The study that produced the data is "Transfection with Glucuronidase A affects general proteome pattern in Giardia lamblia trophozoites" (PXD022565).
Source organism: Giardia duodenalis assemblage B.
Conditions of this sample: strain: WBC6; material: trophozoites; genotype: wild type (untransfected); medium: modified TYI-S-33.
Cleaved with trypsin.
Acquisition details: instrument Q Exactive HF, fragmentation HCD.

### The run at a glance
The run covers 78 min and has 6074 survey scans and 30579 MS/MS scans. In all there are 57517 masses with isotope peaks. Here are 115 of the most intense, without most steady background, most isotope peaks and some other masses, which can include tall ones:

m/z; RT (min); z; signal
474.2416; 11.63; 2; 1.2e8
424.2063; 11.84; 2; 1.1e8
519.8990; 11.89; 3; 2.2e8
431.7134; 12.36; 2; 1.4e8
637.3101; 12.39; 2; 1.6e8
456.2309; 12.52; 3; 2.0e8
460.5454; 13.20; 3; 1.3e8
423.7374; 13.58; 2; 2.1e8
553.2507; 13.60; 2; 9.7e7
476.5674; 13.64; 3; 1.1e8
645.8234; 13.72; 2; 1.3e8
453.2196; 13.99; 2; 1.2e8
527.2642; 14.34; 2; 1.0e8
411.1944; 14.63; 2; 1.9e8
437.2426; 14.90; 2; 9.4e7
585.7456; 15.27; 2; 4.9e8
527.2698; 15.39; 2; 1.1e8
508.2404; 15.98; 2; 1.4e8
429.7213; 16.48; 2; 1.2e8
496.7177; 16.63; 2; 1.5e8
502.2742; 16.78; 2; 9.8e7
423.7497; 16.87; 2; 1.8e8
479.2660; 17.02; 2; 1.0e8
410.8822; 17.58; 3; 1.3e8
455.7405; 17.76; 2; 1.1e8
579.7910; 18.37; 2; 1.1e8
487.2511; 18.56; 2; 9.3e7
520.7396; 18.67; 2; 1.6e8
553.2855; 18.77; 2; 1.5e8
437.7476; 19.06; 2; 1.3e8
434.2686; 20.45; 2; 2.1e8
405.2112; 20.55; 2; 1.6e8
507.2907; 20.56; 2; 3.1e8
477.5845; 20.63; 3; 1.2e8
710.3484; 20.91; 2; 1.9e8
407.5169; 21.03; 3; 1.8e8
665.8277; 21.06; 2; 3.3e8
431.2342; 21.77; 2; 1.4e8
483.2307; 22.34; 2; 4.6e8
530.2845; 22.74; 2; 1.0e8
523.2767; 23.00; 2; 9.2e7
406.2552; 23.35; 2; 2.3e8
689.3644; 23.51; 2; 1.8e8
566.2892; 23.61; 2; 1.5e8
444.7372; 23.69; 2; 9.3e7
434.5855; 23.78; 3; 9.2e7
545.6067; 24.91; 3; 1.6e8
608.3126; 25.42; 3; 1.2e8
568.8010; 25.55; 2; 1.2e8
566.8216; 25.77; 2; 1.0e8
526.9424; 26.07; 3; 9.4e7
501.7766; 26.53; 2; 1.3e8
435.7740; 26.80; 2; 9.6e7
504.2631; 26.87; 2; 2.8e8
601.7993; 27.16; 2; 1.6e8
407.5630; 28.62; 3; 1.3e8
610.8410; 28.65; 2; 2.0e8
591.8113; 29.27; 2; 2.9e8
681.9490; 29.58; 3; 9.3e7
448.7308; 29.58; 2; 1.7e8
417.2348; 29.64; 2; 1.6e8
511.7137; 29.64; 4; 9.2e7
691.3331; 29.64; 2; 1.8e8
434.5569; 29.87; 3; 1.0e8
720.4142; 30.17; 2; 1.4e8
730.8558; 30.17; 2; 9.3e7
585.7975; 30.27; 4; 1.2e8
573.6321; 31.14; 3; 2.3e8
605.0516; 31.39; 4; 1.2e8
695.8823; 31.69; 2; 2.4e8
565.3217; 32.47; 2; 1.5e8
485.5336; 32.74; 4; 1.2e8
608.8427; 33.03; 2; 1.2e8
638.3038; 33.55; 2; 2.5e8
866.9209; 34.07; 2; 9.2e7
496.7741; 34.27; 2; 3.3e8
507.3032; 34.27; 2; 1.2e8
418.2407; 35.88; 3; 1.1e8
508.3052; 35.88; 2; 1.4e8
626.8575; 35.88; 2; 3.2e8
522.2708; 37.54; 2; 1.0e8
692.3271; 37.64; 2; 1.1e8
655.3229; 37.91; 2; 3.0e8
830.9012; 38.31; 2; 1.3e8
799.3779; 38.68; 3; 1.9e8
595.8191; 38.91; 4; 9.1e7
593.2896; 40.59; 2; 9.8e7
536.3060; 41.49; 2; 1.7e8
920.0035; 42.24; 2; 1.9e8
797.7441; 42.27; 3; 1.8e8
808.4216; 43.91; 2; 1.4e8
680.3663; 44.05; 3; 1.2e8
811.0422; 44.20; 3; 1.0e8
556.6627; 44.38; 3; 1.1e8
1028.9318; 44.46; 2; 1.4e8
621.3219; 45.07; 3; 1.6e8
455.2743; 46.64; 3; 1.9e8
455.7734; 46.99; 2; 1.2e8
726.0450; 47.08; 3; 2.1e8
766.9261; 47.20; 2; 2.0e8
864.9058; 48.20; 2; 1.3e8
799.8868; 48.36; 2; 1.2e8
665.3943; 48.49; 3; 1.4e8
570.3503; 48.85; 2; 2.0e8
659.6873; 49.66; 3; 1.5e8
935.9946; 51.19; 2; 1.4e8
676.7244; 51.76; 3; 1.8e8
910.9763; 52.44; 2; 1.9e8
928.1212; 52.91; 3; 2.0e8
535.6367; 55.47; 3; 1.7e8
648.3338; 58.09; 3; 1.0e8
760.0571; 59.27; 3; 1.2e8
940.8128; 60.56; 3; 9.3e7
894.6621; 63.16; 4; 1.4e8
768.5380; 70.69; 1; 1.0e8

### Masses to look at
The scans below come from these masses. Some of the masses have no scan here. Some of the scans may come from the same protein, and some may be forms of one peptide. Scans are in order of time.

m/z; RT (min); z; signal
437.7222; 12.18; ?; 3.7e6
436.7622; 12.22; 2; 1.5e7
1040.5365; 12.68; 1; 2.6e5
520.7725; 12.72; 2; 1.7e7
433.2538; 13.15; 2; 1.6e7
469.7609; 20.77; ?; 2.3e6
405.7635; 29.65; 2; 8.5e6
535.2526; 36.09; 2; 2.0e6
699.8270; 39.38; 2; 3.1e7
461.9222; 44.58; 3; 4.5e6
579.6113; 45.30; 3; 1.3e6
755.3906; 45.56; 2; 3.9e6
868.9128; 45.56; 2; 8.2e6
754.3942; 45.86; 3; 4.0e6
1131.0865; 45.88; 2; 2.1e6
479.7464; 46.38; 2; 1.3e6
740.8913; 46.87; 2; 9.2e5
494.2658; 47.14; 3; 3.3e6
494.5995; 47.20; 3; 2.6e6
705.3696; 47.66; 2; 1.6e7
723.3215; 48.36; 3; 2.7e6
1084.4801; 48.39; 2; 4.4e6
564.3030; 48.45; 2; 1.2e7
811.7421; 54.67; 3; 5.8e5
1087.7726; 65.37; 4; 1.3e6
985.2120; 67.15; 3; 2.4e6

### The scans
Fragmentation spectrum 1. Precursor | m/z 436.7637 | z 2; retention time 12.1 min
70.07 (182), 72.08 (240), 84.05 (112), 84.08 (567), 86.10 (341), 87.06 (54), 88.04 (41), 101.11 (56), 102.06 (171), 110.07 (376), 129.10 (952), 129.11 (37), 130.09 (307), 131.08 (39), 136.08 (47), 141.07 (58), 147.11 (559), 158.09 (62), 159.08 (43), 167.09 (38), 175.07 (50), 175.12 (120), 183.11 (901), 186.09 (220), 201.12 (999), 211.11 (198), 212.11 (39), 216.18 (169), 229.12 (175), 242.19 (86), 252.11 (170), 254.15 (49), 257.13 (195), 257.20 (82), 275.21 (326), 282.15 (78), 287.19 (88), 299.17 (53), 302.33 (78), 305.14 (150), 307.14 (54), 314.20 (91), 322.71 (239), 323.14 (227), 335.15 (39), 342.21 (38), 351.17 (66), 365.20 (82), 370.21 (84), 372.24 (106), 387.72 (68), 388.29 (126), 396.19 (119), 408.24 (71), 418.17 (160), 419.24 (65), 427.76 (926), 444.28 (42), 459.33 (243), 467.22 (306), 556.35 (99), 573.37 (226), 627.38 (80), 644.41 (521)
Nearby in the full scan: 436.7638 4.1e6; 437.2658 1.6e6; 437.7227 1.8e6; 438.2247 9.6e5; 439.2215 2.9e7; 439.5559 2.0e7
Peak identities:
  147.11 y1
  275.21 y2
  388.29 y3
  459.33 y4
  573.37 y5
  287.19 y5²⁺
  644.41 y6
  322.71 y6²⁺
  372.24 y7²⁺
  229.12 b2
  129.10 y1-H2O
  130.09 y1-NH3
  257.20 y2-H2O
  556.35 y5-NH3
  627.38 y6-NH3
  314.20 y6-NH3²⁺
  211.11 b2-H2O
  282.15 b3-H2O
  396.19 b4-H2O
  467.22 b5-H2O
  102.06 a1
  201.12 a2
  427.76 p-H2O²⁺
  158.09 int(AN-CO)
  186.09 int(AN)
  242.19 int(IK)
  257.13 int(ANA)
  299.17 int(NAI)
  370.21 int(ANAI)
  72.08 imm. V
  84.05 imm. E-H2O
  84.08 imm. K-NH3
  86.10 imm. L/I
  87.06 imm. N
  101.11 imm. K
Shortlist: {"EVANAIKK": "99%"}
Source protein: Small ribosomal subunit protein uS5 (QR46_1976, A0A132NV98)

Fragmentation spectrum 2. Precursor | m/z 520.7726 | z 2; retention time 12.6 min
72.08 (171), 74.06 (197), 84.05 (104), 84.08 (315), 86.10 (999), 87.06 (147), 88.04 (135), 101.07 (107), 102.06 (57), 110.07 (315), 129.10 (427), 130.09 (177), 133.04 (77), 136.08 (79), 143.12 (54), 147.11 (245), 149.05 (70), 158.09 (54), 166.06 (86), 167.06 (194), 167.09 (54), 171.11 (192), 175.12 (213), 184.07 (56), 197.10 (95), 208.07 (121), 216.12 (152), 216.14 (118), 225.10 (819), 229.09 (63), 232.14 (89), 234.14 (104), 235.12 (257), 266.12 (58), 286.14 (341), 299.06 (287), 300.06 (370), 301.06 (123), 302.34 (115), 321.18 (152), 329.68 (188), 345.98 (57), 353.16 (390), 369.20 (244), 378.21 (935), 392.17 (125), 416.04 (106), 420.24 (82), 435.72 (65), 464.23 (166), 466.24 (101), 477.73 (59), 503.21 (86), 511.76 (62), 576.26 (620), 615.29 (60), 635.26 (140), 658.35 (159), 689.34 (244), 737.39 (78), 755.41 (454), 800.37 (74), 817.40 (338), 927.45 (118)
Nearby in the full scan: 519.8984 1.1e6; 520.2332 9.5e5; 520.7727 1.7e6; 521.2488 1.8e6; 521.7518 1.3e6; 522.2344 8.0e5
Peak identities:
  147.11 y1
  234.14 y2
  321.18 y3
  420.24 y4
  658.35 y6
  329.68 y6²⁺
  755.41 y7
  378.21 y7²⁺
  435.72 y8²⁺
  927.45 y9
  464.23 y9²⁺
  171.11 b2
  286.14 b3
  129.10 y1-H2O
  130.09 y1-NH3
  737.39 y7-H2O
  369.20 y7-H2O²⁺
  143.12 a2
  511.76 p-H2O²⁺
  235.12 int(PH)
  72.08 imm. V
  74.06 imm. T
  84.08 imm. K-NH3
  86.10 imm. L/I
  88.04 imm. D
  110.07 imm. H
Shortlist: {"LGDPHTVSSK": "99%"}
Source protein: Small ribosomal subunit protein uS5 (QR46_1976, A0A132NV98)
Probably co-isolated: SHQLPGSC[Carbamidomethyl]R (2+), giving y1 175.12, b2 225.10, b3 353.16, b4 466.24, y5 576.26, y6 689.34, y7 817.40

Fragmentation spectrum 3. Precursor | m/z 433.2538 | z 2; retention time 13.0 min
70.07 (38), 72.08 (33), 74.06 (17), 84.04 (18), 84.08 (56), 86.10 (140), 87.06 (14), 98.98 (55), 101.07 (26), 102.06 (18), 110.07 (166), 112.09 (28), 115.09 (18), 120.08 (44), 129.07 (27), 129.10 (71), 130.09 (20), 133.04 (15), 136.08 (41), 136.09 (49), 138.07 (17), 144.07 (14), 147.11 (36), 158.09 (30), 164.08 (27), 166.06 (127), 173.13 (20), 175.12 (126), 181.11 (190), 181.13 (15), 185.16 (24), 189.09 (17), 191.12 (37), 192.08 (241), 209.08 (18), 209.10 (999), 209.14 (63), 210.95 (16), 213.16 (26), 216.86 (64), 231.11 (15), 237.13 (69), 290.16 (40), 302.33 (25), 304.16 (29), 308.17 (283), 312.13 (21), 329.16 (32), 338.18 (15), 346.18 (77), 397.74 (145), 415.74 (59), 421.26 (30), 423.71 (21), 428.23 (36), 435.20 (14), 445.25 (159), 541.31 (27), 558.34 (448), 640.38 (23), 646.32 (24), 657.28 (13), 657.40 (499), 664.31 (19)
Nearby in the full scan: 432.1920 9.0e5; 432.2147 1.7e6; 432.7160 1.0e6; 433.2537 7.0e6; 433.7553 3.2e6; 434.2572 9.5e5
Peak identities:
  175.12 y1
  346.18 y3
  445.25 y4
  558.34 y5
  657.40 y6
  397.74 y7²⁺
  209.10 b2
  308.17 b3
  421.26 b4
  158.09 y1-NH3
  329.16 y3-NH3
  428.23 y4-NH3
  541.31 y5-NH3
  640.38 y6-NH3
  290.16 b3-H2O
  181.11 a2
  185.16 int(VI-CO)
  209.14 int(HV-CO)
  213.16 int(VI)
  237.13 int(HV)
  72.08 imm. V
  86.10 imm. L/I
  87.06 imm. N
  110.07 imm. H
  112.09 imm. R-NH3
Shortlist: {"AHVIVGNR": "99%"}
Source protein: Small ribosomal subunit protein uS5 (QR46_1976, A0A132NV98)

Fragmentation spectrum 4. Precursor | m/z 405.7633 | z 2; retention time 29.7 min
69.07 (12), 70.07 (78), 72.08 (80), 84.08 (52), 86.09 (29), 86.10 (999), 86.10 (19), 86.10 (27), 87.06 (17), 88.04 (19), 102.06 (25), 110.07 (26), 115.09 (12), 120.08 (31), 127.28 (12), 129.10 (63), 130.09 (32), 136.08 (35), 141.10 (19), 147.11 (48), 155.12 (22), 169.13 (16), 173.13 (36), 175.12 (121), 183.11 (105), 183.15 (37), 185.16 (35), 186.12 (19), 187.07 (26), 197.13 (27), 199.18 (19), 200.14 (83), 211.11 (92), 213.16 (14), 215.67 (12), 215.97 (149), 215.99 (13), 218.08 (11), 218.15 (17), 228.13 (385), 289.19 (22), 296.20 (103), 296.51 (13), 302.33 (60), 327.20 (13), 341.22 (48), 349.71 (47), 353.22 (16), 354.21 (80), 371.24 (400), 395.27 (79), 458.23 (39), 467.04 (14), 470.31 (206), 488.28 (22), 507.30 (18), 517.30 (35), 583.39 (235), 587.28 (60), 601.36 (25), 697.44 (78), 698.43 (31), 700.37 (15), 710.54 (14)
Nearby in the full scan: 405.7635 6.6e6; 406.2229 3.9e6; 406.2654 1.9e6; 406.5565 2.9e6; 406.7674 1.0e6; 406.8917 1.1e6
Peak identities:
  175.12 y1
  371.24 y3
  470.31 y4
  583.39 y5
  697.44 y6
  228.13 b2
  341.22 b3
  354.21 y3-NH3
  211.11 b2-NH3
  200.14 a2
  169.13 int(VP-CO)
  185.16 int(LV-CO)
  197.13 int(VP)
  213.16 int(LV)
  296.20 int(VPV)
  70.07 imm. P
  72.08 imm. V
  86.10 imm. L/I
  87.06 imm. N
Shortlist: {"LNLVPVR": "50%", "LNIVPVR": "50%"}
Mass alone cannot separate the I and L versions.
Source protein: Small ribosomal subunit protein uS5 (QR46_1976, A0A132NV98)
Probably co-isolated: SRVDELIDAAK (3+), giving y1 147.11, y2 218.15, y3 289.19, b4 458.23, y5 517.30, b5 587.28, b6 700.37

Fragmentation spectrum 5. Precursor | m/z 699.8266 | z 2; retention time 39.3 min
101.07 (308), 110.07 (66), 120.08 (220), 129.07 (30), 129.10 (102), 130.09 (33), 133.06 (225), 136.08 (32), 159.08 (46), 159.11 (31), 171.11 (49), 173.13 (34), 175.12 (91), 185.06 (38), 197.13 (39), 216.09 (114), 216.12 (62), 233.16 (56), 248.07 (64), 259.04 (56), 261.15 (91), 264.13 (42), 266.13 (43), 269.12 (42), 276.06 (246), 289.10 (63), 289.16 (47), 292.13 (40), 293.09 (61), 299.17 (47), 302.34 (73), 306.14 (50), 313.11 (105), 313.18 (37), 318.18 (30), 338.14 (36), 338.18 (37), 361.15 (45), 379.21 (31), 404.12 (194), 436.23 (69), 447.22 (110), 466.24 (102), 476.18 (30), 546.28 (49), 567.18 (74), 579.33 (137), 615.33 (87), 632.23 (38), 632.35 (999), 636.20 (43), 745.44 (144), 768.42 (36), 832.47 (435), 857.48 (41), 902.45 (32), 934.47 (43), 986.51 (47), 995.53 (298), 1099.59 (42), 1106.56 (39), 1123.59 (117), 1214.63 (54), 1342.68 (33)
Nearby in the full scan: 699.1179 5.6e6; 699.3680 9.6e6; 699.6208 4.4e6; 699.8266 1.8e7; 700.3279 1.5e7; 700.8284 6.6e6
Peak identities:
  175.12 y1
  289.16 y2
  436.23 y3
  632.35 y5
  745.44 y6
  832.47 y7
  995.53 y8
  1123.59 y9
  276.06 b2
  404.12 b3
  567.18 b4
  615.33 y5-NH3
  1106.56 y9-NH3
  636.20 b5-H2O
  248.07 a2
  197.13 int(PV)
  264.13 int(QY-CO)
  289.10 int(C[Carbamidomethyl]Q)
  292.13 int(QY)
  101.07 imm. Q
  120.08 imm. F
  136.08 imm. Y
Shortlist: {"DC[Carbamidomethyl]QYSIPVFNR": "99%"}

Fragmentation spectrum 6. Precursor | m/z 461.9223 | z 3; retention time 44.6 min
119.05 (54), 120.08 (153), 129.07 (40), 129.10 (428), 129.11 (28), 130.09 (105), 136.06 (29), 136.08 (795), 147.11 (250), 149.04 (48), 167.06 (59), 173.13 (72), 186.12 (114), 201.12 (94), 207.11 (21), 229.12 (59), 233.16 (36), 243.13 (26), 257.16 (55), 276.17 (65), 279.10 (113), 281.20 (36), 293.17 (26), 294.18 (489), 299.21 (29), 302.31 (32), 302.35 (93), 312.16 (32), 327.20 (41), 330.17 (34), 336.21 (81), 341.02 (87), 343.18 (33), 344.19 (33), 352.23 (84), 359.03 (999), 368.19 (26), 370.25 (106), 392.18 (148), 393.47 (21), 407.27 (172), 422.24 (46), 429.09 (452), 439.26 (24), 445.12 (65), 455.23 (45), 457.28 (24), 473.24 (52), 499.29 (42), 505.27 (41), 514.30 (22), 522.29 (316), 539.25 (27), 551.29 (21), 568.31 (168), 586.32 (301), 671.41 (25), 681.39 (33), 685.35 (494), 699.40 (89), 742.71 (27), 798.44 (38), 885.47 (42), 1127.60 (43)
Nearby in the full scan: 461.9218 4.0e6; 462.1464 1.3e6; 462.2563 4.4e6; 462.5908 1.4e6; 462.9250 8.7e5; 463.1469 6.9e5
Peak identities:
  147.11 y1
  294.18 y2
  407.27 y3
  522.29 y4
  685.35 y5
  343.18 y5²⁺
  798.44 y6
  885.47 y7
  1127.60 y9
  129.07 b2
  257.16 b3
  370.25 b4
  499.29 b5
  586.32 b6
  699.40 b7
  129.10 y1-H2O
  130.09 y1-NH3
  276.17 y2-H2O
  505.27 y4-NH3
  120.08 b3-H2O²⁺
  352.23 b4-H2O
  568.31 b6-H2O
  681.39 b7-H2O
  671.41 a7
  173.13 int(SL-CO)
  186.12 int(GK)
  201.12 int(SL)
  229.12 int(DI)
  243.13 int(IE)
  279.10 int(YD)
  299.21 int(GKI)
  312.16 int(IES-H2O)
  330.17 int(IES)
  392.18 int(LYD)
  539.25 int(YDIF)
  136.08 imm. Y
Shortlist: {"AGKIESLYDIFK": "99%"}
Source protein: Small ribosomal subunit protein uS5 (QR46_1976, A0A132NV98)

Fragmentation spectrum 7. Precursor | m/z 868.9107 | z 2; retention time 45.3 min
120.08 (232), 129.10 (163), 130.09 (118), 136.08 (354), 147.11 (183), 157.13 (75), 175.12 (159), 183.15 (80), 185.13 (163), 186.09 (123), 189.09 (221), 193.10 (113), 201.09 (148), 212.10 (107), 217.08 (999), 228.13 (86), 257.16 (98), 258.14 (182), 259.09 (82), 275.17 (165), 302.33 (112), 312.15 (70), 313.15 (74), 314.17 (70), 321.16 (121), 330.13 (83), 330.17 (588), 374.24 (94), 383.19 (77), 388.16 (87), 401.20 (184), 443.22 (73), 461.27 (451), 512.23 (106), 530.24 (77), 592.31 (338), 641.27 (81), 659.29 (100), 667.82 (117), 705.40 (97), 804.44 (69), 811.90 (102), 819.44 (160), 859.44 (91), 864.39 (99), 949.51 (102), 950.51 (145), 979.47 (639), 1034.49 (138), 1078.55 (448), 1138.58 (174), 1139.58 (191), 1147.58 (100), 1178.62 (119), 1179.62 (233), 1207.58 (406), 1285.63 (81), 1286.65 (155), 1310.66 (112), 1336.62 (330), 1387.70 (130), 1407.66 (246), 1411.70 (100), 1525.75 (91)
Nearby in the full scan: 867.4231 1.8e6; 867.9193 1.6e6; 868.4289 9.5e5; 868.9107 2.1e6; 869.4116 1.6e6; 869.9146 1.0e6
Peak identities:
  147.11 y1
  275.17 y2
  374.24 y3
  461.27 y4
  592.31 y5
  705.40 y6
  819.44 y7
  979.47 y8
  1078.55 y9
  1207.58 y10
  1336.62 y11
  1407.66 y12
  217.08 b2
  330.17 b3
  401.20 b4
  530.24 b5
  659.29 b6
  129.10 y1-H2O
  130.09 y1-NH3
  257.16 y2-H2O
  258.14 y2-NH3
  312.15 b3-H2O
  383.19 b4-H2O
  512.23 b5-H2O
  641.27 b6-H2O
  189.09 a2
  157.13 int(LA-CO)
  185.13 int(LA)
  201.09 int(AE)
  228.13 int(NI)
  259.09 int(EE)
  314.17 int(ELA)
  330.13 int(AEE)
  388.16 int(C[Carbamidomethyl]NI)
  443.22 int(ELAE)
Shortlist: {"SELAEEVC[Carbamidomethyl]NIMSVQK": "99%"}
Source protein: Small ribosomal subunit protein uS5 (QR46_1976, A0A132NV98)

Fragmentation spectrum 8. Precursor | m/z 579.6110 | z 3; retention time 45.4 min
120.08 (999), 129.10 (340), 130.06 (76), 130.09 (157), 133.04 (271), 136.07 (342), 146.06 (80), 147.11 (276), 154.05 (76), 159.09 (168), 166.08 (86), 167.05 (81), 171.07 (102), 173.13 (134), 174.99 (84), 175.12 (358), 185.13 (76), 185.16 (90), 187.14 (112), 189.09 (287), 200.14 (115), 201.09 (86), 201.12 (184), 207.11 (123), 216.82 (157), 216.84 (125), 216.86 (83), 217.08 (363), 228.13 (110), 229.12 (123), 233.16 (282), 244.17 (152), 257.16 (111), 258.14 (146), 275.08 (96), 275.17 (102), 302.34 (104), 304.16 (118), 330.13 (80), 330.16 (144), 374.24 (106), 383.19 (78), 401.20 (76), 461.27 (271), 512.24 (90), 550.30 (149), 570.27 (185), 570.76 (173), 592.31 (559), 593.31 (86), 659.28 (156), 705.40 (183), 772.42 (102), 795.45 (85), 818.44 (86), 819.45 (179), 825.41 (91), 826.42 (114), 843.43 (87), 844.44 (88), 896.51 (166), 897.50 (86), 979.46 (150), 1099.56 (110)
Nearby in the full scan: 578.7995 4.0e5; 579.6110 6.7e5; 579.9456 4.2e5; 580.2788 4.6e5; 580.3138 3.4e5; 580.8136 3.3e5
The same neutral mass as scan 7, in a different charge state and at about the same time. Recurring here: that scan's y1, y2, y3, y4, y5, y6, y7 and y8.
Peak identities:
  147.11 y1
  275.17 y2
  374.24 y3
  461.27 y4
  592.31 y5
  705.40 y6
  819.45 y7
  979.46 y8
  217.08 b2
  330.16 b3
  401.20 b4
  659.28 b6
  129.10 y1-H2O
  130.09 y1-NH3
  257.16 y2-H2O
  258.14 y2-NH3
  383.19 b4-H2O
  512.24 b5-H2O
  189.09 a2
  330.13 int(AEE)
  133.04 imm. C(cam)
Shortlist: {"SELAEEVC[Carbamidomethyl]NIMSVQK": "99%"}
Source protein: Small ribosomal subunit protein uS5 (QR46_1976, A0A132NV98)

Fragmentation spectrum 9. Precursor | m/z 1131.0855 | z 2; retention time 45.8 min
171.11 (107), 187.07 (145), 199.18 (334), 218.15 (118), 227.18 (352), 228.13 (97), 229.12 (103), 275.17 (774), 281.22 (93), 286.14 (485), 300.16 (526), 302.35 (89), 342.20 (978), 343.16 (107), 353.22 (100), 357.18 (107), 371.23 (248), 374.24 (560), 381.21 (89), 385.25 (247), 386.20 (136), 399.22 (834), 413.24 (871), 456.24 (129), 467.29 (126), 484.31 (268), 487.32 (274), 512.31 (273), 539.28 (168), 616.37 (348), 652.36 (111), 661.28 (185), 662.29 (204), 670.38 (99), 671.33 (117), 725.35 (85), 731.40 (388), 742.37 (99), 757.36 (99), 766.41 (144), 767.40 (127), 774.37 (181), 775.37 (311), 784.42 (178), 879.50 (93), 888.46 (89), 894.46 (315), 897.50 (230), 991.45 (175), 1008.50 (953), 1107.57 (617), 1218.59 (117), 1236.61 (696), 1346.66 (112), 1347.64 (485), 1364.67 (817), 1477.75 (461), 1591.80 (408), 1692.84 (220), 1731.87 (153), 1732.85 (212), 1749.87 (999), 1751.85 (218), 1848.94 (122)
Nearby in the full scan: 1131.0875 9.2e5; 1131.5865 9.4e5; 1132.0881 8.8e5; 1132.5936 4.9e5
Peak identities:
  218.15 y2
  275.17 y3
  374.24 y4
  487.32 y5
  616.37 y6
  731.40 y7
  894.46 y8
  1008.50 y9
  1107.57 y10
  1236.61 y11
  1364.67 y12
  1477.75 y13
  1591.80 y14
  1692.84 y15
  1749.87 y16
  1848.94 y17
  227.18 b2
  342.20 b3
  413.24 b4
  512.31 b5
  670.38 b7
  784.42 b8
  897.50 b9
  1346.66 y12-H2O
  1347.64 y12-NH3
  1731.87 y16-H2O
  1732.85 y16-NH3
  652.36 b7-H2O
  766.41 b8-H2O
  767.40 b8-NH3
  199.18 a2
  385.25 a4
  484.31 a5
  171.11 int(AV)
  187.07 int(DA)
  228.13 int(NI)
  229.12 int(LD)
  286.14 int(DAV)
  300.16 int(LDA)
  343.16 int(EVN)
  357.18 int(QEV)
  386.20 int(GTNI)
  399.22 int(LDAV)
Shortlist: {"ILDAVGTNIQEVNYDEIVGAK": "99%"}

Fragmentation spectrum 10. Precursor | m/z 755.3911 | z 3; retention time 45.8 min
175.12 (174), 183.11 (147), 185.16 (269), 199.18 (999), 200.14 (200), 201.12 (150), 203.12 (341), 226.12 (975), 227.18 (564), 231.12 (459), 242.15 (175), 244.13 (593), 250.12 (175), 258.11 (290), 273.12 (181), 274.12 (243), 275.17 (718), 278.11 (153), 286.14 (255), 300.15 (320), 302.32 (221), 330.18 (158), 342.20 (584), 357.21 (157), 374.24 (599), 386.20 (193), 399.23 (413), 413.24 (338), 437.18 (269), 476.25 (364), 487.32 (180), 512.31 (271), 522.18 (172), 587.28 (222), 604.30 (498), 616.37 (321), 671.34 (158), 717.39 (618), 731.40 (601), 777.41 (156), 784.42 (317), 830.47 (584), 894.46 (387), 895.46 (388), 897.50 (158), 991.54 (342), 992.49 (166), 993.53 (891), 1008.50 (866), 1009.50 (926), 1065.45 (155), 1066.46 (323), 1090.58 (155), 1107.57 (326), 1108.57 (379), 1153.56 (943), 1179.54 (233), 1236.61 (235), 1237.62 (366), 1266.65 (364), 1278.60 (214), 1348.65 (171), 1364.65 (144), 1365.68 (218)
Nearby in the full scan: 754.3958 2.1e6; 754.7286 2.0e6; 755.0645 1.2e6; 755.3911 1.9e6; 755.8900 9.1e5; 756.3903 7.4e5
Peak identities:
  275.17 y3
  374.24 y4
  487.32 y5
  616.37 y6
  731.40 y7
  894.46 y8
  1008.50 y9
  1107.57 y10
  1236.61 y11
  1364.65 y12
  227.18 b2
  342.20 b3
  413.24 b4
  512.31 b5
  784.42 b8
  897.50 b9
  200.14 y2-H2O
  201.12 y2-NH3
  357.21 y4-NH3
  1009.50 y19-NH3²⁺
  199.18 a2
  273.12 int(GTN)
  286.14 int(DAV)
  300.15 int(LDA)
  386.20 int(GTNI)
  399.23 int(LDAV)
  522.18 int(NYDE)
  895.46 y8+i
  1108.57 y10+i
  1237.62 y11+i
Shortlist: {"ILDAVGTNIQEVNYDEIVGAK selected as M+3": "50%", "ILDAVGTNIQ[Deamidated]EVNYDEIVGAK selected as M+2": "30%", "ILDAVGTN[Deamidated]IQEVNYDEIVGAK selected as M+2": "5%"}
Deamidation and a 13C precursor both add about 1 Da.

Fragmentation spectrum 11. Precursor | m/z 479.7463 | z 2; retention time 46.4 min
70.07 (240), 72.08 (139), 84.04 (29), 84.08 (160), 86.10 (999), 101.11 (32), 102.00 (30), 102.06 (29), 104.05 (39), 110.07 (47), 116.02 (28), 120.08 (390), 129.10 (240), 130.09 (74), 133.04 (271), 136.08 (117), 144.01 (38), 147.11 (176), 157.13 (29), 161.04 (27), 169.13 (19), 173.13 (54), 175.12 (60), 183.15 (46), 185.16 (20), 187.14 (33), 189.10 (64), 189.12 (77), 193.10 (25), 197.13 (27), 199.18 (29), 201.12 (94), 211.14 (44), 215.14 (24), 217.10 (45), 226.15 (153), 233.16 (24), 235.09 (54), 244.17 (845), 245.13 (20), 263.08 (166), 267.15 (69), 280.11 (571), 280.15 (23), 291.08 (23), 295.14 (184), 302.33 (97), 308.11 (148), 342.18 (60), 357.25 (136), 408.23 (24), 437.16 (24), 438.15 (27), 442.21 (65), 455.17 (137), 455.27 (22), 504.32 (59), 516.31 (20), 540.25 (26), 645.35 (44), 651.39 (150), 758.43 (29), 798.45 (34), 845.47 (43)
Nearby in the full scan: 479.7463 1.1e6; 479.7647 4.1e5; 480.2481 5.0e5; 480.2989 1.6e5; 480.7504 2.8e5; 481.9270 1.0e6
Peak identities:
  147.11 y1
  244.17 y2
  357.25 y3
  504.32 y4
  651.39 y5
  798.45 y6
  308.11 b2
  455.17 b3
  129.10 y1-H2O
  130.09 y1-NH3
  226.15 y2-H2O
  437.16 b3-H2O
  133.04 a1
  280.11 a2
  183.15 int(LP-CO)
  211.14 int(LP)
  267.15 int(FF-CO)
  295.14 int(FF)
  408.23 int(FFL)
  442.21 int(FFF)
  70.07 imm. P
  84.08 imm. K-NH3
  86.10 imm. L/I
  101.11 imm. K
  120.08 imm. F
Shortlist: {"C[Carbamidomethyl]FFFLPK": "99%"}

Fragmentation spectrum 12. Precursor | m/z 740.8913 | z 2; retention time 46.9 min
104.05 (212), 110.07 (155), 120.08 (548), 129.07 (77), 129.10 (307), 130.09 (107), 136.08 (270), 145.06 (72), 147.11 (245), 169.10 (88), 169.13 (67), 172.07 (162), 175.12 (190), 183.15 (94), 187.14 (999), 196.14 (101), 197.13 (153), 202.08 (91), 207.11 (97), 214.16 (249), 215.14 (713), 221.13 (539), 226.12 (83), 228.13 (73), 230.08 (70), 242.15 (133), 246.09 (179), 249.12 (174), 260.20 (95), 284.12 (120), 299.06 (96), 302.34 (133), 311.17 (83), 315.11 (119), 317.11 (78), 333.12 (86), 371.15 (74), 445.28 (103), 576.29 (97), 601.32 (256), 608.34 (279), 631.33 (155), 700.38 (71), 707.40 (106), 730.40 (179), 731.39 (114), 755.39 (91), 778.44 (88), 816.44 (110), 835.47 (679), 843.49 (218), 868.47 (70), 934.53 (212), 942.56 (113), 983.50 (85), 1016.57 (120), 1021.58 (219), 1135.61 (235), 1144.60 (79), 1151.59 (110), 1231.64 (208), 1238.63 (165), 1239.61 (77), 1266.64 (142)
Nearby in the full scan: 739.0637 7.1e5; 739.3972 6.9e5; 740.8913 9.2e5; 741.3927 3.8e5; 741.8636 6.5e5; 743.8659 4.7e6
Peak identities:
  147.11 y1
  260.20 y2
  445.28 y4
  608.34 y5
  707.40 y6
  778.44 y7
  835.47 y8
  934.53 y9
  1021.58 y10
  1135.61 y11
  1266.64 y12
  215.14 b2
  129.10 y1-H2O
  130.09 y1-NH3
  197.13 b2-H2O
  187.14 a2
  129.07 int(GA)
  202.08 int(NS)
  228.13 int(VGA)
  246.09 int(MN)
  315.11 int(MNS-H2O)
  333.12 int(MNS)
  104.05 imm. M
  136.08 imm. Y
Shortlist: {"TLMNSVGAVYNALK": "90%"}
Source protein: Small ribosomal subunit protein uS5 (QR46_1976, A0A132NV98)

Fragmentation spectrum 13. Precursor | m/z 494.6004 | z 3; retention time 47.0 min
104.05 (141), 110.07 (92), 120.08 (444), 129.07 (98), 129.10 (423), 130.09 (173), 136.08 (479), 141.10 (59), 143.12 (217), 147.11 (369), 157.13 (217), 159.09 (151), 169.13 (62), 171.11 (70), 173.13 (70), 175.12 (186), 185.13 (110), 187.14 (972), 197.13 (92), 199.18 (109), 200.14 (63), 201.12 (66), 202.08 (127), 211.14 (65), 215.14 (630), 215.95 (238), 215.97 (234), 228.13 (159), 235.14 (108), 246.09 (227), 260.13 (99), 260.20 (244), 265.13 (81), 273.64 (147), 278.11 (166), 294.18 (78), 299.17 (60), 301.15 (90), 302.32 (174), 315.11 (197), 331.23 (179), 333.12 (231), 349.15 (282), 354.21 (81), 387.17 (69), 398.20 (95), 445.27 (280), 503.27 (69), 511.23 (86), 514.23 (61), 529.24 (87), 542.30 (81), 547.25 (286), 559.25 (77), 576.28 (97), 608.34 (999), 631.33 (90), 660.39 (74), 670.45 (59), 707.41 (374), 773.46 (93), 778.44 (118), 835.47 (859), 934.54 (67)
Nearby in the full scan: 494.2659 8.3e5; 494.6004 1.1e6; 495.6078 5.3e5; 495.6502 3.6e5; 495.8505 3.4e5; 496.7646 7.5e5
Peak identities:
  147.11 y1
  260.20 y2
  331.23 y3
  445.27 y4
  608.34 y5
  707.41 y6
  354.21 y6²⁺
  778.44 y7
  835.47 y8
  215.14 b2
  547.25 b5
  129.10 y1-H2O
  130.09 y1-NH3
  197.13 b2-H2O
  529.24 b5-H2O
  187.14 a2
  129.07 int(GA)
  143.12 int(AV-CO)
  157.13 int(AL-CO)
  171.11 int(AV)
  185.13 int(AL)
  202.08 int(NS)
  228.13 int(VGA)
  246.09 int(MN)
  278.11 int(YN)
  299.17 int(NAL)
  315.11 int(MNS-H2O)
  333.12 int(MNS)
  349.15 int(YNA)
  104.05 imm. M
  136.08 imm. Y
Shortlist: {"TLMNSVGAVYNALK selected as M+1": "99%"}
Source protein: Small ribosomal subunit protein uS5 (QR46_1976, A0A132NV98)

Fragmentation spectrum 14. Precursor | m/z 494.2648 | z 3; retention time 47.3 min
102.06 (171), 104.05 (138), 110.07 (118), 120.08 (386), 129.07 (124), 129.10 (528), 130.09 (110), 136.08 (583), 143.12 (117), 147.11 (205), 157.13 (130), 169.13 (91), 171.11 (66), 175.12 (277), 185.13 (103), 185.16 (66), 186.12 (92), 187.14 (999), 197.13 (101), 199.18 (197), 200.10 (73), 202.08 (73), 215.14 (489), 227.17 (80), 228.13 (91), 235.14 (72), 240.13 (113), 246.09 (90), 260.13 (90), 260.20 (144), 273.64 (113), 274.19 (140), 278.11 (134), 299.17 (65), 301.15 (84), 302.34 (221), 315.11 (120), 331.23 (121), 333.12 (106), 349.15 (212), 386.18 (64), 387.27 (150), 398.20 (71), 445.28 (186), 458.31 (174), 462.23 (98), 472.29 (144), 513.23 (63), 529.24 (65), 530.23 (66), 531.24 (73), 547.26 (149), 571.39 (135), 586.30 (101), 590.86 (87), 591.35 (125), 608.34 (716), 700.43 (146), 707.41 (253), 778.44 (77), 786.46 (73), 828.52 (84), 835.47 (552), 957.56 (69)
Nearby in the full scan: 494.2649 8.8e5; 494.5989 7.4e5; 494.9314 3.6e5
Same neutral mass as scan 12, at another charge and at about the same time. Recurring here: that scan's b2, y1, y2, y4, y5, y6, y7 and y8.
Peak identities:
  147.11 y1
  260.20 y2
  331.23 y3
  445.28 y4
  608.34 y5
  707.41 y6
  778.44 y7
  835.47 y8
  215.14 b2
  547.26 b5
  129.10 y1-H2O
  130.09 y1-NH3
  197.13 b2-H2O
  529.24 b5-H2O
  530.23 b5-NH3
  187.14 a2
  129.07 int(GA)
  143.12 int(AV-CO)
  157.13 int(AL-CO)
  171.11 int(AV)
  185.13 int(AL)
  202.08 int(NS)
  228.13 int(VGA)
  246.09 int(MN)
  278.11 int(YN)
  299.17 int(NAL)
  301.15 int(NSV)
  315.11 int(MNS-H2O)
  333.12 int(MNS)
  349.15 int(YNA)
  462.23 int(YNAL)
  104.05 imm. M
  136.08 imm. Y
Shortlist: {"TLMNSVGAVYNALK": "99%"}
Source protein: Small ribosomal subunit protein uS5 (QR46_1976, A0A132NV98)

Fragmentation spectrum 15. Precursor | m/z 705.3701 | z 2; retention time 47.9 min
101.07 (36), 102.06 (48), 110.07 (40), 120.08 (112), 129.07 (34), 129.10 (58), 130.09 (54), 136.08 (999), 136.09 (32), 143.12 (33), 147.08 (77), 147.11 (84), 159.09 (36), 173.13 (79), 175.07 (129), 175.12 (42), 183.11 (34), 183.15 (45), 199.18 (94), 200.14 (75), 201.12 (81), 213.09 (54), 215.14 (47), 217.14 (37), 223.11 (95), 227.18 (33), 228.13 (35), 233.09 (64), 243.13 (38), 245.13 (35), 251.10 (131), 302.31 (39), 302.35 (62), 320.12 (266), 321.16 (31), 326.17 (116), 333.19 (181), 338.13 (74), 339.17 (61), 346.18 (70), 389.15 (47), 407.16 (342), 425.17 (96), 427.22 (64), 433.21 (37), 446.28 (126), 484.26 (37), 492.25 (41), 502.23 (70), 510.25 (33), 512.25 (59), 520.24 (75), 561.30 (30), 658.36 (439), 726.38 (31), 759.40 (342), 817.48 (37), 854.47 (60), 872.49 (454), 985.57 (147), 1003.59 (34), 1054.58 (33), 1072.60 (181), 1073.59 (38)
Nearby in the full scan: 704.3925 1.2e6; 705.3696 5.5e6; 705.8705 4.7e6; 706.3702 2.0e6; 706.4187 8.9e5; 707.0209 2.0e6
Peak identities:
  147.11 y1
  333.19 y2
  446.28 y3
  561.30 y4
  658.36 y5
  759.40 y6
  872.49 y7
  985.57 y8
  1072.60 y9
  175.07 b2
  338.13 b3
  425.17 b4
  129.10 y1-H2O
  130.09 y1-NH3
  854.47 y7-H2O
  320.12 b3-H2O
  407.16 b4-H2O
  520.24 b5-H2O
  147.08 a2
  173.13 int(SI-CO)
  183.11 int(SI-H2O)
  199.18 int(IL-CO)
  201.12 int(SI)
  213.09 int(PD)
  215.14 int(LT)
  223.11 int(SY-CO)
  227.18 int(IL)
  233.09 int(SY-H2O)
  251.10 int(SY)
  326.17 int(PDL)
  427.22 int(LTPD)
  512.25 int(PDLW)
  136.08 imm. Y
  159.09 imm. W
Shortlist: {"SSYSILTPDLWK": "99%"}
Source protein: Small ribosomal subunit protein uS5 (QR46_1976, A0A132NV98)

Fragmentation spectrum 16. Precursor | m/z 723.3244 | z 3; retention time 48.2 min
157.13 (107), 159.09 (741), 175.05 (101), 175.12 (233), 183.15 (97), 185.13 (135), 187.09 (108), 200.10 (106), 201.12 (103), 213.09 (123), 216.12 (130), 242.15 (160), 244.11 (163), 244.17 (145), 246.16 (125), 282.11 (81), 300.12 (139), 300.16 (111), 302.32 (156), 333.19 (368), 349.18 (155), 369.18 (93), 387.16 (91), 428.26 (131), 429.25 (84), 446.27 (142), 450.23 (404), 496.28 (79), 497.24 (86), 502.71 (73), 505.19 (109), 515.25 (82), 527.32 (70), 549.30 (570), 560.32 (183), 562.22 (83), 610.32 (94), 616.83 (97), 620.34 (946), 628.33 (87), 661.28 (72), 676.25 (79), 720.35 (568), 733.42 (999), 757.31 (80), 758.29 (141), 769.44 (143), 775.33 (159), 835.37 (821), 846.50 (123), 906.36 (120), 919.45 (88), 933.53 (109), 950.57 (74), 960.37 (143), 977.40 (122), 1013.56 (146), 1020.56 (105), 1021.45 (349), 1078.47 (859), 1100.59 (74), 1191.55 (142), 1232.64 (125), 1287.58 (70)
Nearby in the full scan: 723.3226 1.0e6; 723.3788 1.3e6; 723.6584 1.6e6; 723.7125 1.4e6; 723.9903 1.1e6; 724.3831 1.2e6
Peak identities:
  175.12 y1
  246.16 y2
  333.19 y3
  446.27 y4
  560.32 y5
  720.35 y6
  835.37 y7
  1021.45 y8
  1078.47 y9
  1191.55 y10
  676.25 b6
  775.33 b7
  906.36 b8
  977.40 b9
  428.26 y4-H2O
  502.71 y8-NH3²⁺
  757.31 b7-H2O
  758.29 b7-NH3
  960.37 b9-NH3
  157.13 int(AL-CO)
  185.13 int(AL)
  201.12 int(IS)
  242.15 int(ALG)
  244.11 int(GW)
  505.19 int(PYED)
  159.09 imm. W
Shortlist: {"NGPYEDVMALGWDC[Carbamidomethyl]NISAR": "99%"}

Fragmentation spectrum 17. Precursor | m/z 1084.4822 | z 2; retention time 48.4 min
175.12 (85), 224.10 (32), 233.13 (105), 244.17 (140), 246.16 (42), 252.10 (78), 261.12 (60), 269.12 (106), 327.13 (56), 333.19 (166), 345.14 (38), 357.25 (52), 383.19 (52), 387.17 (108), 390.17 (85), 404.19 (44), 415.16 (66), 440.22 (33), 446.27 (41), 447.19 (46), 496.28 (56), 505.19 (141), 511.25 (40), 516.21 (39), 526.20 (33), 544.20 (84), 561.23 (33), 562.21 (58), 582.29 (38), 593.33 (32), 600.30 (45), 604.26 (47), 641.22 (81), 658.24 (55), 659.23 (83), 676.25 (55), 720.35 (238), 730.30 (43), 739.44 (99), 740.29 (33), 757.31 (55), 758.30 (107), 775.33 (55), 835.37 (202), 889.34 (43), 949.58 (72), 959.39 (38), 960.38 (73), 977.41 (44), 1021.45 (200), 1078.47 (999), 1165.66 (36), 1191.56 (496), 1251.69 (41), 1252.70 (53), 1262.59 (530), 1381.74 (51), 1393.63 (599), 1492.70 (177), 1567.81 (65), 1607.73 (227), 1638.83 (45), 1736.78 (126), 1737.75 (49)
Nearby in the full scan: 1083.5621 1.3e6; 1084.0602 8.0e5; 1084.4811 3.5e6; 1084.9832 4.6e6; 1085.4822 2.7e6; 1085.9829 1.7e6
The same neutral mass as scan 16, at another charge and at about the same time. The peaks in common include that scan's y2, y3, y4, y6, y7, y8, y9 and y10.
Peak identities:
  175.12 y1
  246.16 y2
  333.19 y3
  446.27 y4
  720.35 y6
  835.37 y7
  1021.45 y8
  1078.47 y9
  1191.56 y10
  1262.59 y11
  1393.63 y12
  1492.70 y13
  1607.73 y14
  1736.78 y15
  269.12 b3
  561.23 b5
  676.25 b6
  775.33 b7
  977.41 b9
  252.10 b3-NH3
  415.16 b4-NH3
  544.20 b5-NH3
  658.24 b6-H2O
  659.23 b6-NH3
  757.31 b7-H2O
  758.30 b7-NH3
  889.34 b8-NH3
  959.39 b9-H2O
  960.38 b9-NH3
  233.13 int(PY-CO)
  261.12 int(PY)
  390.17 int(PYE)
  447.19 int(GPYE)
  505.19 int(PYED)
  604.26 int(PYEDV)
Shortlist: {"NGPYEDVMALGWDC[Carbamidomethyl]NISAR": "99%"}

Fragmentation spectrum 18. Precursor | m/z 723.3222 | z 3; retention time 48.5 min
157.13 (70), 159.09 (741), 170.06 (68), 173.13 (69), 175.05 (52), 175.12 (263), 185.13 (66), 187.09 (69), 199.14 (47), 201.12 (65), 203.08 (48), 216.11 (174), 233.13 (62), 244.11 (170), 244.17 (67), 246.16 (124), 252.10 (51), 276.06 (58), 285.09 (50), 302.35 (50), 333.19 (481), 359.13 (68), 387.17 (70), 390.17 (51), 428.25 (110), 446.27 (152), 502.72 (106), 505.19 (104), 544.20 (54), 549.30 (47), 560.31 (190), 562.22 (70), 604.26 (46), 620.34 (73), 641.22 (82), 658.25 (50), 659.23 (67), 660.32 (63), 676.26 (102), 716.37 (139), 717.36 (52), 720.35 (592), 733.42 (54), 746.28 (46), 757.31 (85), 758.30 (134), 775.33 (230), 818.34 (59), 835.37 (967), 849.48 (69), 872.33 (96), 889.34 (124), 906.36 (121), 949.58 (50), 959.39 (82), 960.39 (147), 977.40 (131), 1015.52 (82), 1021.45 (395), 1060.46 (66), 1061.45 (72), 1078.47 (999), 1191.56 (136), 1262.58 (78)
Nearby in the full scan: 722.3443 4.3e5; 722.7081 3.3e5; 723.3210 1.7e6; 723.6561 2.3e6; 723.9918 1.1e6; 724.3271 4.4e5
The same neutral mass as scan 17, at another charge and at about the same time. The peaks in common include scan 17's y2, y3, y4, y6, y7, y8, y9 and y10.
Peak identities:
  175.12 y1
  246.16 y2
  333.19 y3
  446.27 y4
  560.31 y5
  720.35 y6
  835.37 y7
  1021.45 y8
  1078.47 y9
  1191.56 y10
  676.26 b6
  775.33 b7
  906.36 b8
  977.40 b9
  818.34 y7-NH3
  502.72 y8-NH3²⁺
  1060.46 y9-H2O
  1061.45 y9-NH3
  252.10 b3-NH3
  544.20 b5-NH3
  658.25 b6-H2O
  659.23 b6-NH3
  757.31 b7-H2O
  758.30 b7-NH3
  889.34 b8-NH3
  959.39 b9-H2O
  157.13 int(AL-CO)
  173.13 int(IS-CO)
  185.13 int(AL)
  201.12 int(IS)
  203.08 int(MA)
  216.11 int(GW-CO)
  244.11 int(GW)
  276.06 int(DC[Carbamidomethyl])
  359.13 int(GWD)
  390.17 int(PYE)
  505.19 int(PYED)
  604.26 int(PYEDV)
  159.09 imm. W
Shortlist: {"NGPYEDVMALGWDC[Carbamidomethyl]NISAR": "99%"}

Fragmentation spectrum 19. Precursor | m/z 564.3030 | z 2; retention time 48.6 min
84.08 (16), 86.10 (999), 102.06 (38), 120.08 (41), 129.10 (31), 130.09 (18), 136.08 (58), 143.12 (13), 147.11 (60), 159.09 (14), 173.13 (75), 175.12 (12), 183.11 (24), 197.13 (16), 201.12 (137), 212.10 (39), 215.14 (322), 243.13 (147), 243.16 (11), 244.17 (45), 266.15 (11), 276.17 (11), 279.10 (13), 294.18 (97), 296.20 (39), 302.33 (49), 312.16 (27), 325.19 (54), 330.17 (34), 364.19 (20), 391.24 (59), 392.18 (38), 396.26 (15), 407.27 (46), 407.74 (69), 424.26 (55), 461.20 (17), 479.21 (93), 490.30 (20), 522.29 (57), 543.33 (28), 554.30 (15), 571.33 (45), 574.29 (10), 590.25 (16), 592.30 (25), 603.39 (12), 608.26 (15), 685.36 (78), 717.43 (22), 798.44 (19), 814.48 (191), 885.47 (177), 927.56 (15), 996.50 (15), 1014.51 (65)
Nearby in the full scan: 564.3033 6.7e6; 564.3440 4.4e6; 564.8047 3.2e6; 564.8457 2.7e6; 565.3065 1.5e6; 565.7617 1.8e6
Relative to scan 6, the neutral mass is about 256.15 Da lighter. Shared peaks include that scan's y1, y2, y3, y4, y5, y6 and y7. Moved by the same mass: scan 6's b5 to 243.13 (b2 here), b6 to 330.17 (b3 here).
Peak identities:
  147.11 y1
  294.18 y2
  407.27 y3
  522.29 y4
  685.36 y5
  798.44 y6
  885.47 y7
  1014.51 y8
  243.13 b2
  330.17 b3
  129.10 y1-H2O
  130.09 y1-NH3
  276.17 y2-H2O
  996.50 y8-H2O
  312.16 b3-H2O
  215.14 a2
  279.10 int(YD)
  364.19 int(SLY)
  392.18 int(LYD)
  479.21 int(SLYD)
  84.08 imm. K-NH3
  86.10 imm. L/I
  102.06 imm. E
  120.08 imm. F
  136.08 imm. Y
Shortlist: {"IESLYDIFK": "99%"}
Source protein: Small ribosomal subunit protein uS5 (QR46_1976, A0A132NV98)
Probably co-isolated: ISIPNLVFPK (2+), giving b2 201.12, y2 244.17, y3 391.24, y4 490.30, y6 717.43, y7 814.48, y8 927.56

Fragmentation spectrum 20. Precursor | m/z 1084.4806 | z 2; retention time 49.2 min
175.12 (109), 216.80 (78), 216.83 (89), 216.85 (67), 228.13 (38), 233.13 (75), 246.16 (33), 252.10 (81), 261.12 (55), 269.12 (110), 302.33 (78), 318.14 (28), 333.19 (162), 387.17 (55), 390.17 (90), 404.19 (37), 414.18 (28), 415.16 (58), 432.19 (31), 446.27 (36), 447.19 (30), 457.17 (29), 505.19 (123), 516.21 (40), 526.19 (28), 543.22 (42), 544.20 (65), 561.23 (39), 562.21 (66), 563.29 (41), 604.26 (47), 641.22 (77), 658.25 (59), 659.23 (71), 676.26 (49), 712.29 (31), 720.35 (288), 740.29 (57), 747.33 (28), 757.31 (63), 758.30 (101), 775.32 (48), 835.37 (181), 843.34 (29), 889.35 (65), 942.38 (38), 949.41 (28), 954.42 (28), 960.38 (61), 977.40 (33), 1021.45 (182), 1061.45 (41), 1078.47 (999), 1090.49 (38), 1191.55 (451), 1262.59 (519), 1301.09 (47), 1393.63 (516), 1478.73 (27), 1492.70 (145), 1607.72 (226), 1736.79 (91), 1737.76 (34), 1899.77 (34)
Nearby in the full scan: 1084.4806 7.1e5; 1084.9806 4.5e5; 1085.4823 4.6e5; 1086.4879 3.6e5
The same neutral mass as scan 18, at another charge. The peaks in common include that scan's y2, y3, y4, y6, y7, y8, y9 and y10.
Peak identities:
  175.12 y1
  246.16 y2
  333.19 y3
  446.27 y4
  720.35 y6
  835.37 y7
  1021.45 y8
  1078.47 y9
  1191.55 y10
  1262.59 y11
  1393.63 y12
  1492.70 y13
  1607.72 y14
  1736.79 y15
  269.12 b3
  432.19 b4
  561.23 b5
  676.26 b6
  775.32 b7
  977.40 b9
  1090.49 b10
  1061.45 y9-NH3
  252.10 b3-NH3
  414.18 b4-H2O
  415.16 b4-NH3
  543.22 b5-H2O
  544.20 b5-NH3
  658.25 b6-H2O
  659.23 b6-NH3
  757.31 b7-H2O
  758.30 b7-NH3
  889.35 b8-NH3
  960.38 b9-NH3
  747.33 a7
  949.41 a9
  228.13 int(NI)
  233.13 int(PY-CO)
  261.12 int(PY)
  390.17 int(PYE)
  447.19 int(GPYE)
  505.19 int(PYED)
  604.26 int(PYEDV)
Shortlist: {"NGPYEDVMALGWDC[Carbamidomethyl]NISAR": "99%"}

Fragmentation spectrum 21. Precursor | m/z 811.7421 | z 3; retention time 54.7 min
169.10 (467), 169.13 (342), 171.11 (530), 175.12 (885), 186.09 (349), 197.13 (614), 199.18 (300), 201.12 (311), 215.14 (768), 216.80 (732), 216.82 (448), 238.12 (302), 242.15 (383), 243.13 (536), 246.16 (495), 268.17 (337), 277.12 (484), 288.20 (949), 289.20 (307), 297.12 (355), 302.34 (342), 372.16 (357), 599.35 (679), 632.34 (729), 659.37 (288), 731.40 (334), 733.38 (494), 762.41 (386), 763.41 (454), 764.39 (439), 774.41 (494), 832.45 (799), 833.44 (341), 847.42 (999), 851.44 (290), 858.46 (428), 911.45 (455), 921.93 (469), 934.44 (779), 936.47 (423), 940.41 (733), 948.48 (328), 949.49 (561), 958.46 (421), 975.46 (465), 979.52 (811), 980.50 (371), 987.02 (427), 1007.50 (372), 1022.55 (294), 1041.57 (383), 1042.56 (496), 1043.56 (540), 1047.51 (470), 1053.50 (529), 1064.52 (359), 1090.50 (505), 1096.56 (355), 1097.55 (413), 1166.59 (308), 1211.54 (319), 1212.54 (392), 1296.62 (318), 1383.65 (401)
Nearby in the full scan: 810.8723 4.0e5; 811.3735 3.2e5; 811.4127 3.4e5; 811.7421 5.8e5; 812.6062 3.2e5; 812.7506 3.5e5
Peak identities:
  175.12 y1
  246.16 y2
  632.34 y6
  733.38 y7
  847.42 y8
  1090.50 y10
  243.13 b2
  958.46 y9-NH3
  215.14 a2
Shortlist: {"LEGSPAVTLVFEVDQNTGSIEAR selected as M+1": "85%"}

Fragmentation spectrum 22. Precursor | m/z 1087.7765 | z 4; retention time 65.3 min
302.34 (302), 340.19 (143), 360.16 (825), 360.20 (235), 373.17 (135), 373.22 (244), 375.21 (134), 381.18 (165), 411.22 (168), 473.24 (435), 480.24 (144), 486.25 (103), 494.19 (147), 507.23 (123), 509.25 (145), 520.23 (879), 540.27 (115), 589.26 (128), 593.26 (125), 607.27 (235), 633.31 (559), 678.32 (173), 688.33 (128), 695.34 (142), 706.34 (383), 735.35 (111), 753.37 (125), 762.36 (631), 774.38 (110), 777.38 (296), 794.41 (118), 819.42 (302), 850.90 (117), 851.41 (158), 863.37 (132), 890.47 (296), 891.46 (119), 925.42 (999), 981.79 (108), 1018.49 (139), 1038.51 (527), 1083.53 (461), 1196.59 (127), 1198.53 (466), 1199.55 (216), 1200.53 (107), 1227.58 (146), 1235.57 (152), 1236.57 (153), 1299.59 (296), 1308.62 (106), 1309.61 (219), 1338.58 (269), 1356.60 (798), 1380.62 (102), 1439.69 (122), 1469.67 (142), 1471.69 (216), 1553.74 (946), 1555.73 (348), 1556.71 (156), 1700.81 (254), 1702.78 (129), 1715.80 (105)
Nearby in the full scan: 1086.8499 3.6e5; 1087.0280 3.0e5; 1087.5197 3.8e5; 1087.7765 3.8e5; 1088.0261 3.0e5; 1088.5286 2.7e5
Peak identities:
  360.20 y3
  520.23 y4
  633.31 y5
  762.36 y6
  925.42 y7
  1038.51 y8
  1198.53 y9
  1299.59 y10
  1356.60 y11
  1469.67 y12
  735.35 y12²⁺
  1556.71 y13
  486.25 b5
  706.34 b7
  819.42 b8
  890.47 b9
  373.17 y6-NH3²⁺
  1338.58 y11-H2O
  688.33 b7-H2O
  1702.78 b31-NH3²⁺
  340.19 int(PEI)
  373.22 int(PFK)
  381.18 int(PPAD)
  411.22 int(IAPE)
  480.24 int(PPADV)
  540.27 int(PEIAE)
Shortlist: {"VISDAGYIAPEIAEYC[Carbamidomethyl]PFKPPADVWSLGTC[Carbamidomethyl]LYELC[Carbamidomethyl]QGR selected as M+2": "90%"}

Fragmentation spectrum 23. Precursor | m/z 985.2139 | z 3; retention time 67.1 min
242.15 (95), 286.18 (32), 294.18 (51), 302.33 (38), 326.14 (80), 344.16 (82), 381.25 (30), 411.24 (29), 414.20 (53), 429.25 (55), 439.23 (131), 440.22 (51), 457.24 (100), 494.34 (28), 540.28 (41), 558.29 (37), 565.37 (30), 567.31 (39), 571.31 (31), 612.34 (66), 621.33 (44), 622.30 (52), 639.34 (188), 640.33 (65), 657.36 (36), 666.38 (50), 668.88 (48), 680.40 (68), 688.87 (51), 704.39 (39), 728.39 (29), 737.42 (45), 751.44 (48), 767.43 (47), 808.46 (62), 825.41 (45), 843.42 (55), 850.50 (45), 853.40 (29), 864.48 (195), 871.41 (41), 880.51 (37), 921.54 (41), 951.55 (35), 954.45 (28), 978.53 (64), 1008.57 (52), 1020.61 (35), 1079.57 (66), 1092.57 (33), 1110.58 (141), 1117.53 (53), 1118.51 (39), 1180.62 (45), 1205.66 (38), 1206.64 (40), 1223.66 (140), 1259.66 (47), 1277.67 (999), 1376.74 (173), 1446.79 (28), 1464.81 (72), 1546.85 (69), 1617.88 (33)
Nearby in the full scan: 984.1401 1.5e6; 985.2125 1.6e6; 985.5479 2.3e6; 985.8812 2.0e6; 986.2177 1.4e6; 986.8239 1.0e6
Peak identities:
  294.18 y2
  666.38 y6
  767.43 y7
  864.48 y8
  978.53 y9
  1079.57 y10
  1180.62 y11
  1277.67 y12
  639.34 y12²⁺
  1376.74 y13
  688.87 y13²⁺
  1546.85 y15
  1617.88 y16
  344.16 b4
  457.24 b5
  558.29 b6
  657.36 b7
  728.39 b8
  843.42 b9
  1110.58 b12
  1223.66 b13
  1464.81 b16
  1259.66 y12-H2O
  326.14 b4-H2O
  439.23 b5-H2O
  440.22 b5-NH3
  540.28 b6-H2O
  640.33 b7-NH3
  825.41 b9-H2O
  1092.57 b12-H2O
  1205.66 b13-H2O
  1206.64 b13-NH3
  1446.79 b16-H2O
  429.25 a5
  242.15 int(LAG)
  286.18 int(TAI)
  381.25 int(PLGI)
  414.20 int(PTTN)
  494.34 int(PLGIL)
  565.37 int(PLGILA)
  571.31 int(PTSTAI)
Shortlist: {"AGNTITVADPLGILAGIVPTTNPTSTAIFK": "99%"}

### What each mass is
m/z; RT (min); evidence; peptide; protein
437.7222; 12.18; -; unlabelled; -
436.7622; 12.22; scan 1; EVANAIKK; Small ribosomal subunit protein uS5 (A0A132NV98)
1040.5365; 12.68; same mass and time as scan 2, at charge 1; LGDPHTVSSK; Small ribosomal subunit protein uS5 (A0A132NV98)
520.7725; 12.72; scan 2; LGDPHTVSSK; Small ribosomal subunit protein uS5 (A0A132NV98)
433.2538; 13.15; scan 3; AHVIVGNR; Small ribosomal subunit protein uS5 (A0A132NV98)
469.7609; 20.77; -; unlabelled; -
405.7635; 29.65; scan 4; LNLVPVR (I or L uncertain); Small ribosomal subunit protein uS5 (A0A132NV98)
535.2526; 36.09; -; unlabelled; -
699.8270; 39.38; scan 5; DC[Carbamidomethyl]QYSIPVFNR; -
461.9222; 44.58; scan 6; AGKIESLYDIFK; Small ribosomal subunit protein uS5 (A0A132NV98)
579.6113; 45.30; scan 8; SELAEEVC[Carbamidomethyl]NIMSVQK; Small ribosomal subunit protein uS5 (A0A132NV98)
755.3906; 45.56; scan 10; ILDAVGTNIQEVNYDEIVGAK selected as M+3 (uncertain); -
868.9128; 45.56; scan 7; SELAEEVC[Carbamidomethyl]NIMSVQK; Small ribosomal subunit protein uS5 (A0A132NV98)
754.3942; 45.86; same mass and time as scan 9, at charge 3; ILDAVGTNIQEVNYDEIVGAK; -
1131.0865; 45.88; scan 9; ILDAVGTNIQEVNYDEIVGAK; -
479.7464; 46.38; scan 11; C[Carbamidomethyl]FFFLPK; -
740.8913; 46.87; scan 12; TLMNSVGAVYNALK; Small ribosomal subunit protein uS5 (A0A132NV98)
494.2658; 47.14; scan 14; TLMNSVGAVYNALK; Small ribosomal subunit protein uS5 (A0A132NV98)
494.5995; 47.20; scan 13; TLMNSVGAVYNALK selected as M+1; Small ribosomal subunit protein uS5 (A0A132NV98)
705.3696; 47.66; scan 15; SSYSILTPDLWK; Small ribosomal subunit protein uS5 (A0A132NV98)
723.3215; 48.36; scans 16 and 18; NGPYEDVMALGWDC[Carbamidomethyl]NISAR; -
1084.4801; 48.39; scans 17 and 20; NGPYEDVMALGWDC[Carbamidomethyl]NISAR; -
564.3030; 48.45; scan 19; IESLYDIFK; Small ribosomal subunit protein uS5 (A0A132NV98)
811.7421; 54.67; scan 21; LEGSPAVTLVFEVDQNTGSIEAR selected as M+1; -
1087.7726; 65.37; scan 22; VISDAGYIAPEIAEYC[Carbamidomethyl]PFKPPADVWSLGTC[Carbamidomethyl]LYELC[Carbamidomethyl]QGR selected as M+2; -
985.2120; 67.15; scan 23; AGNTITVADPLGILAGIVPTTNPTSTAIFK; -

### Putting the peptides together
- Scans 1, 2, 3, 4, 6, 7, 8, 12, 13, 14, 15 and 19: 9 peptides of Small ribosomal subunit protein uS5 (QR46_1976, A0A132NV98). These scans cover residues 54-65, 83-97, 109-116, 129-136, 143-149, 157-166 and 215-240 of its 257 residues.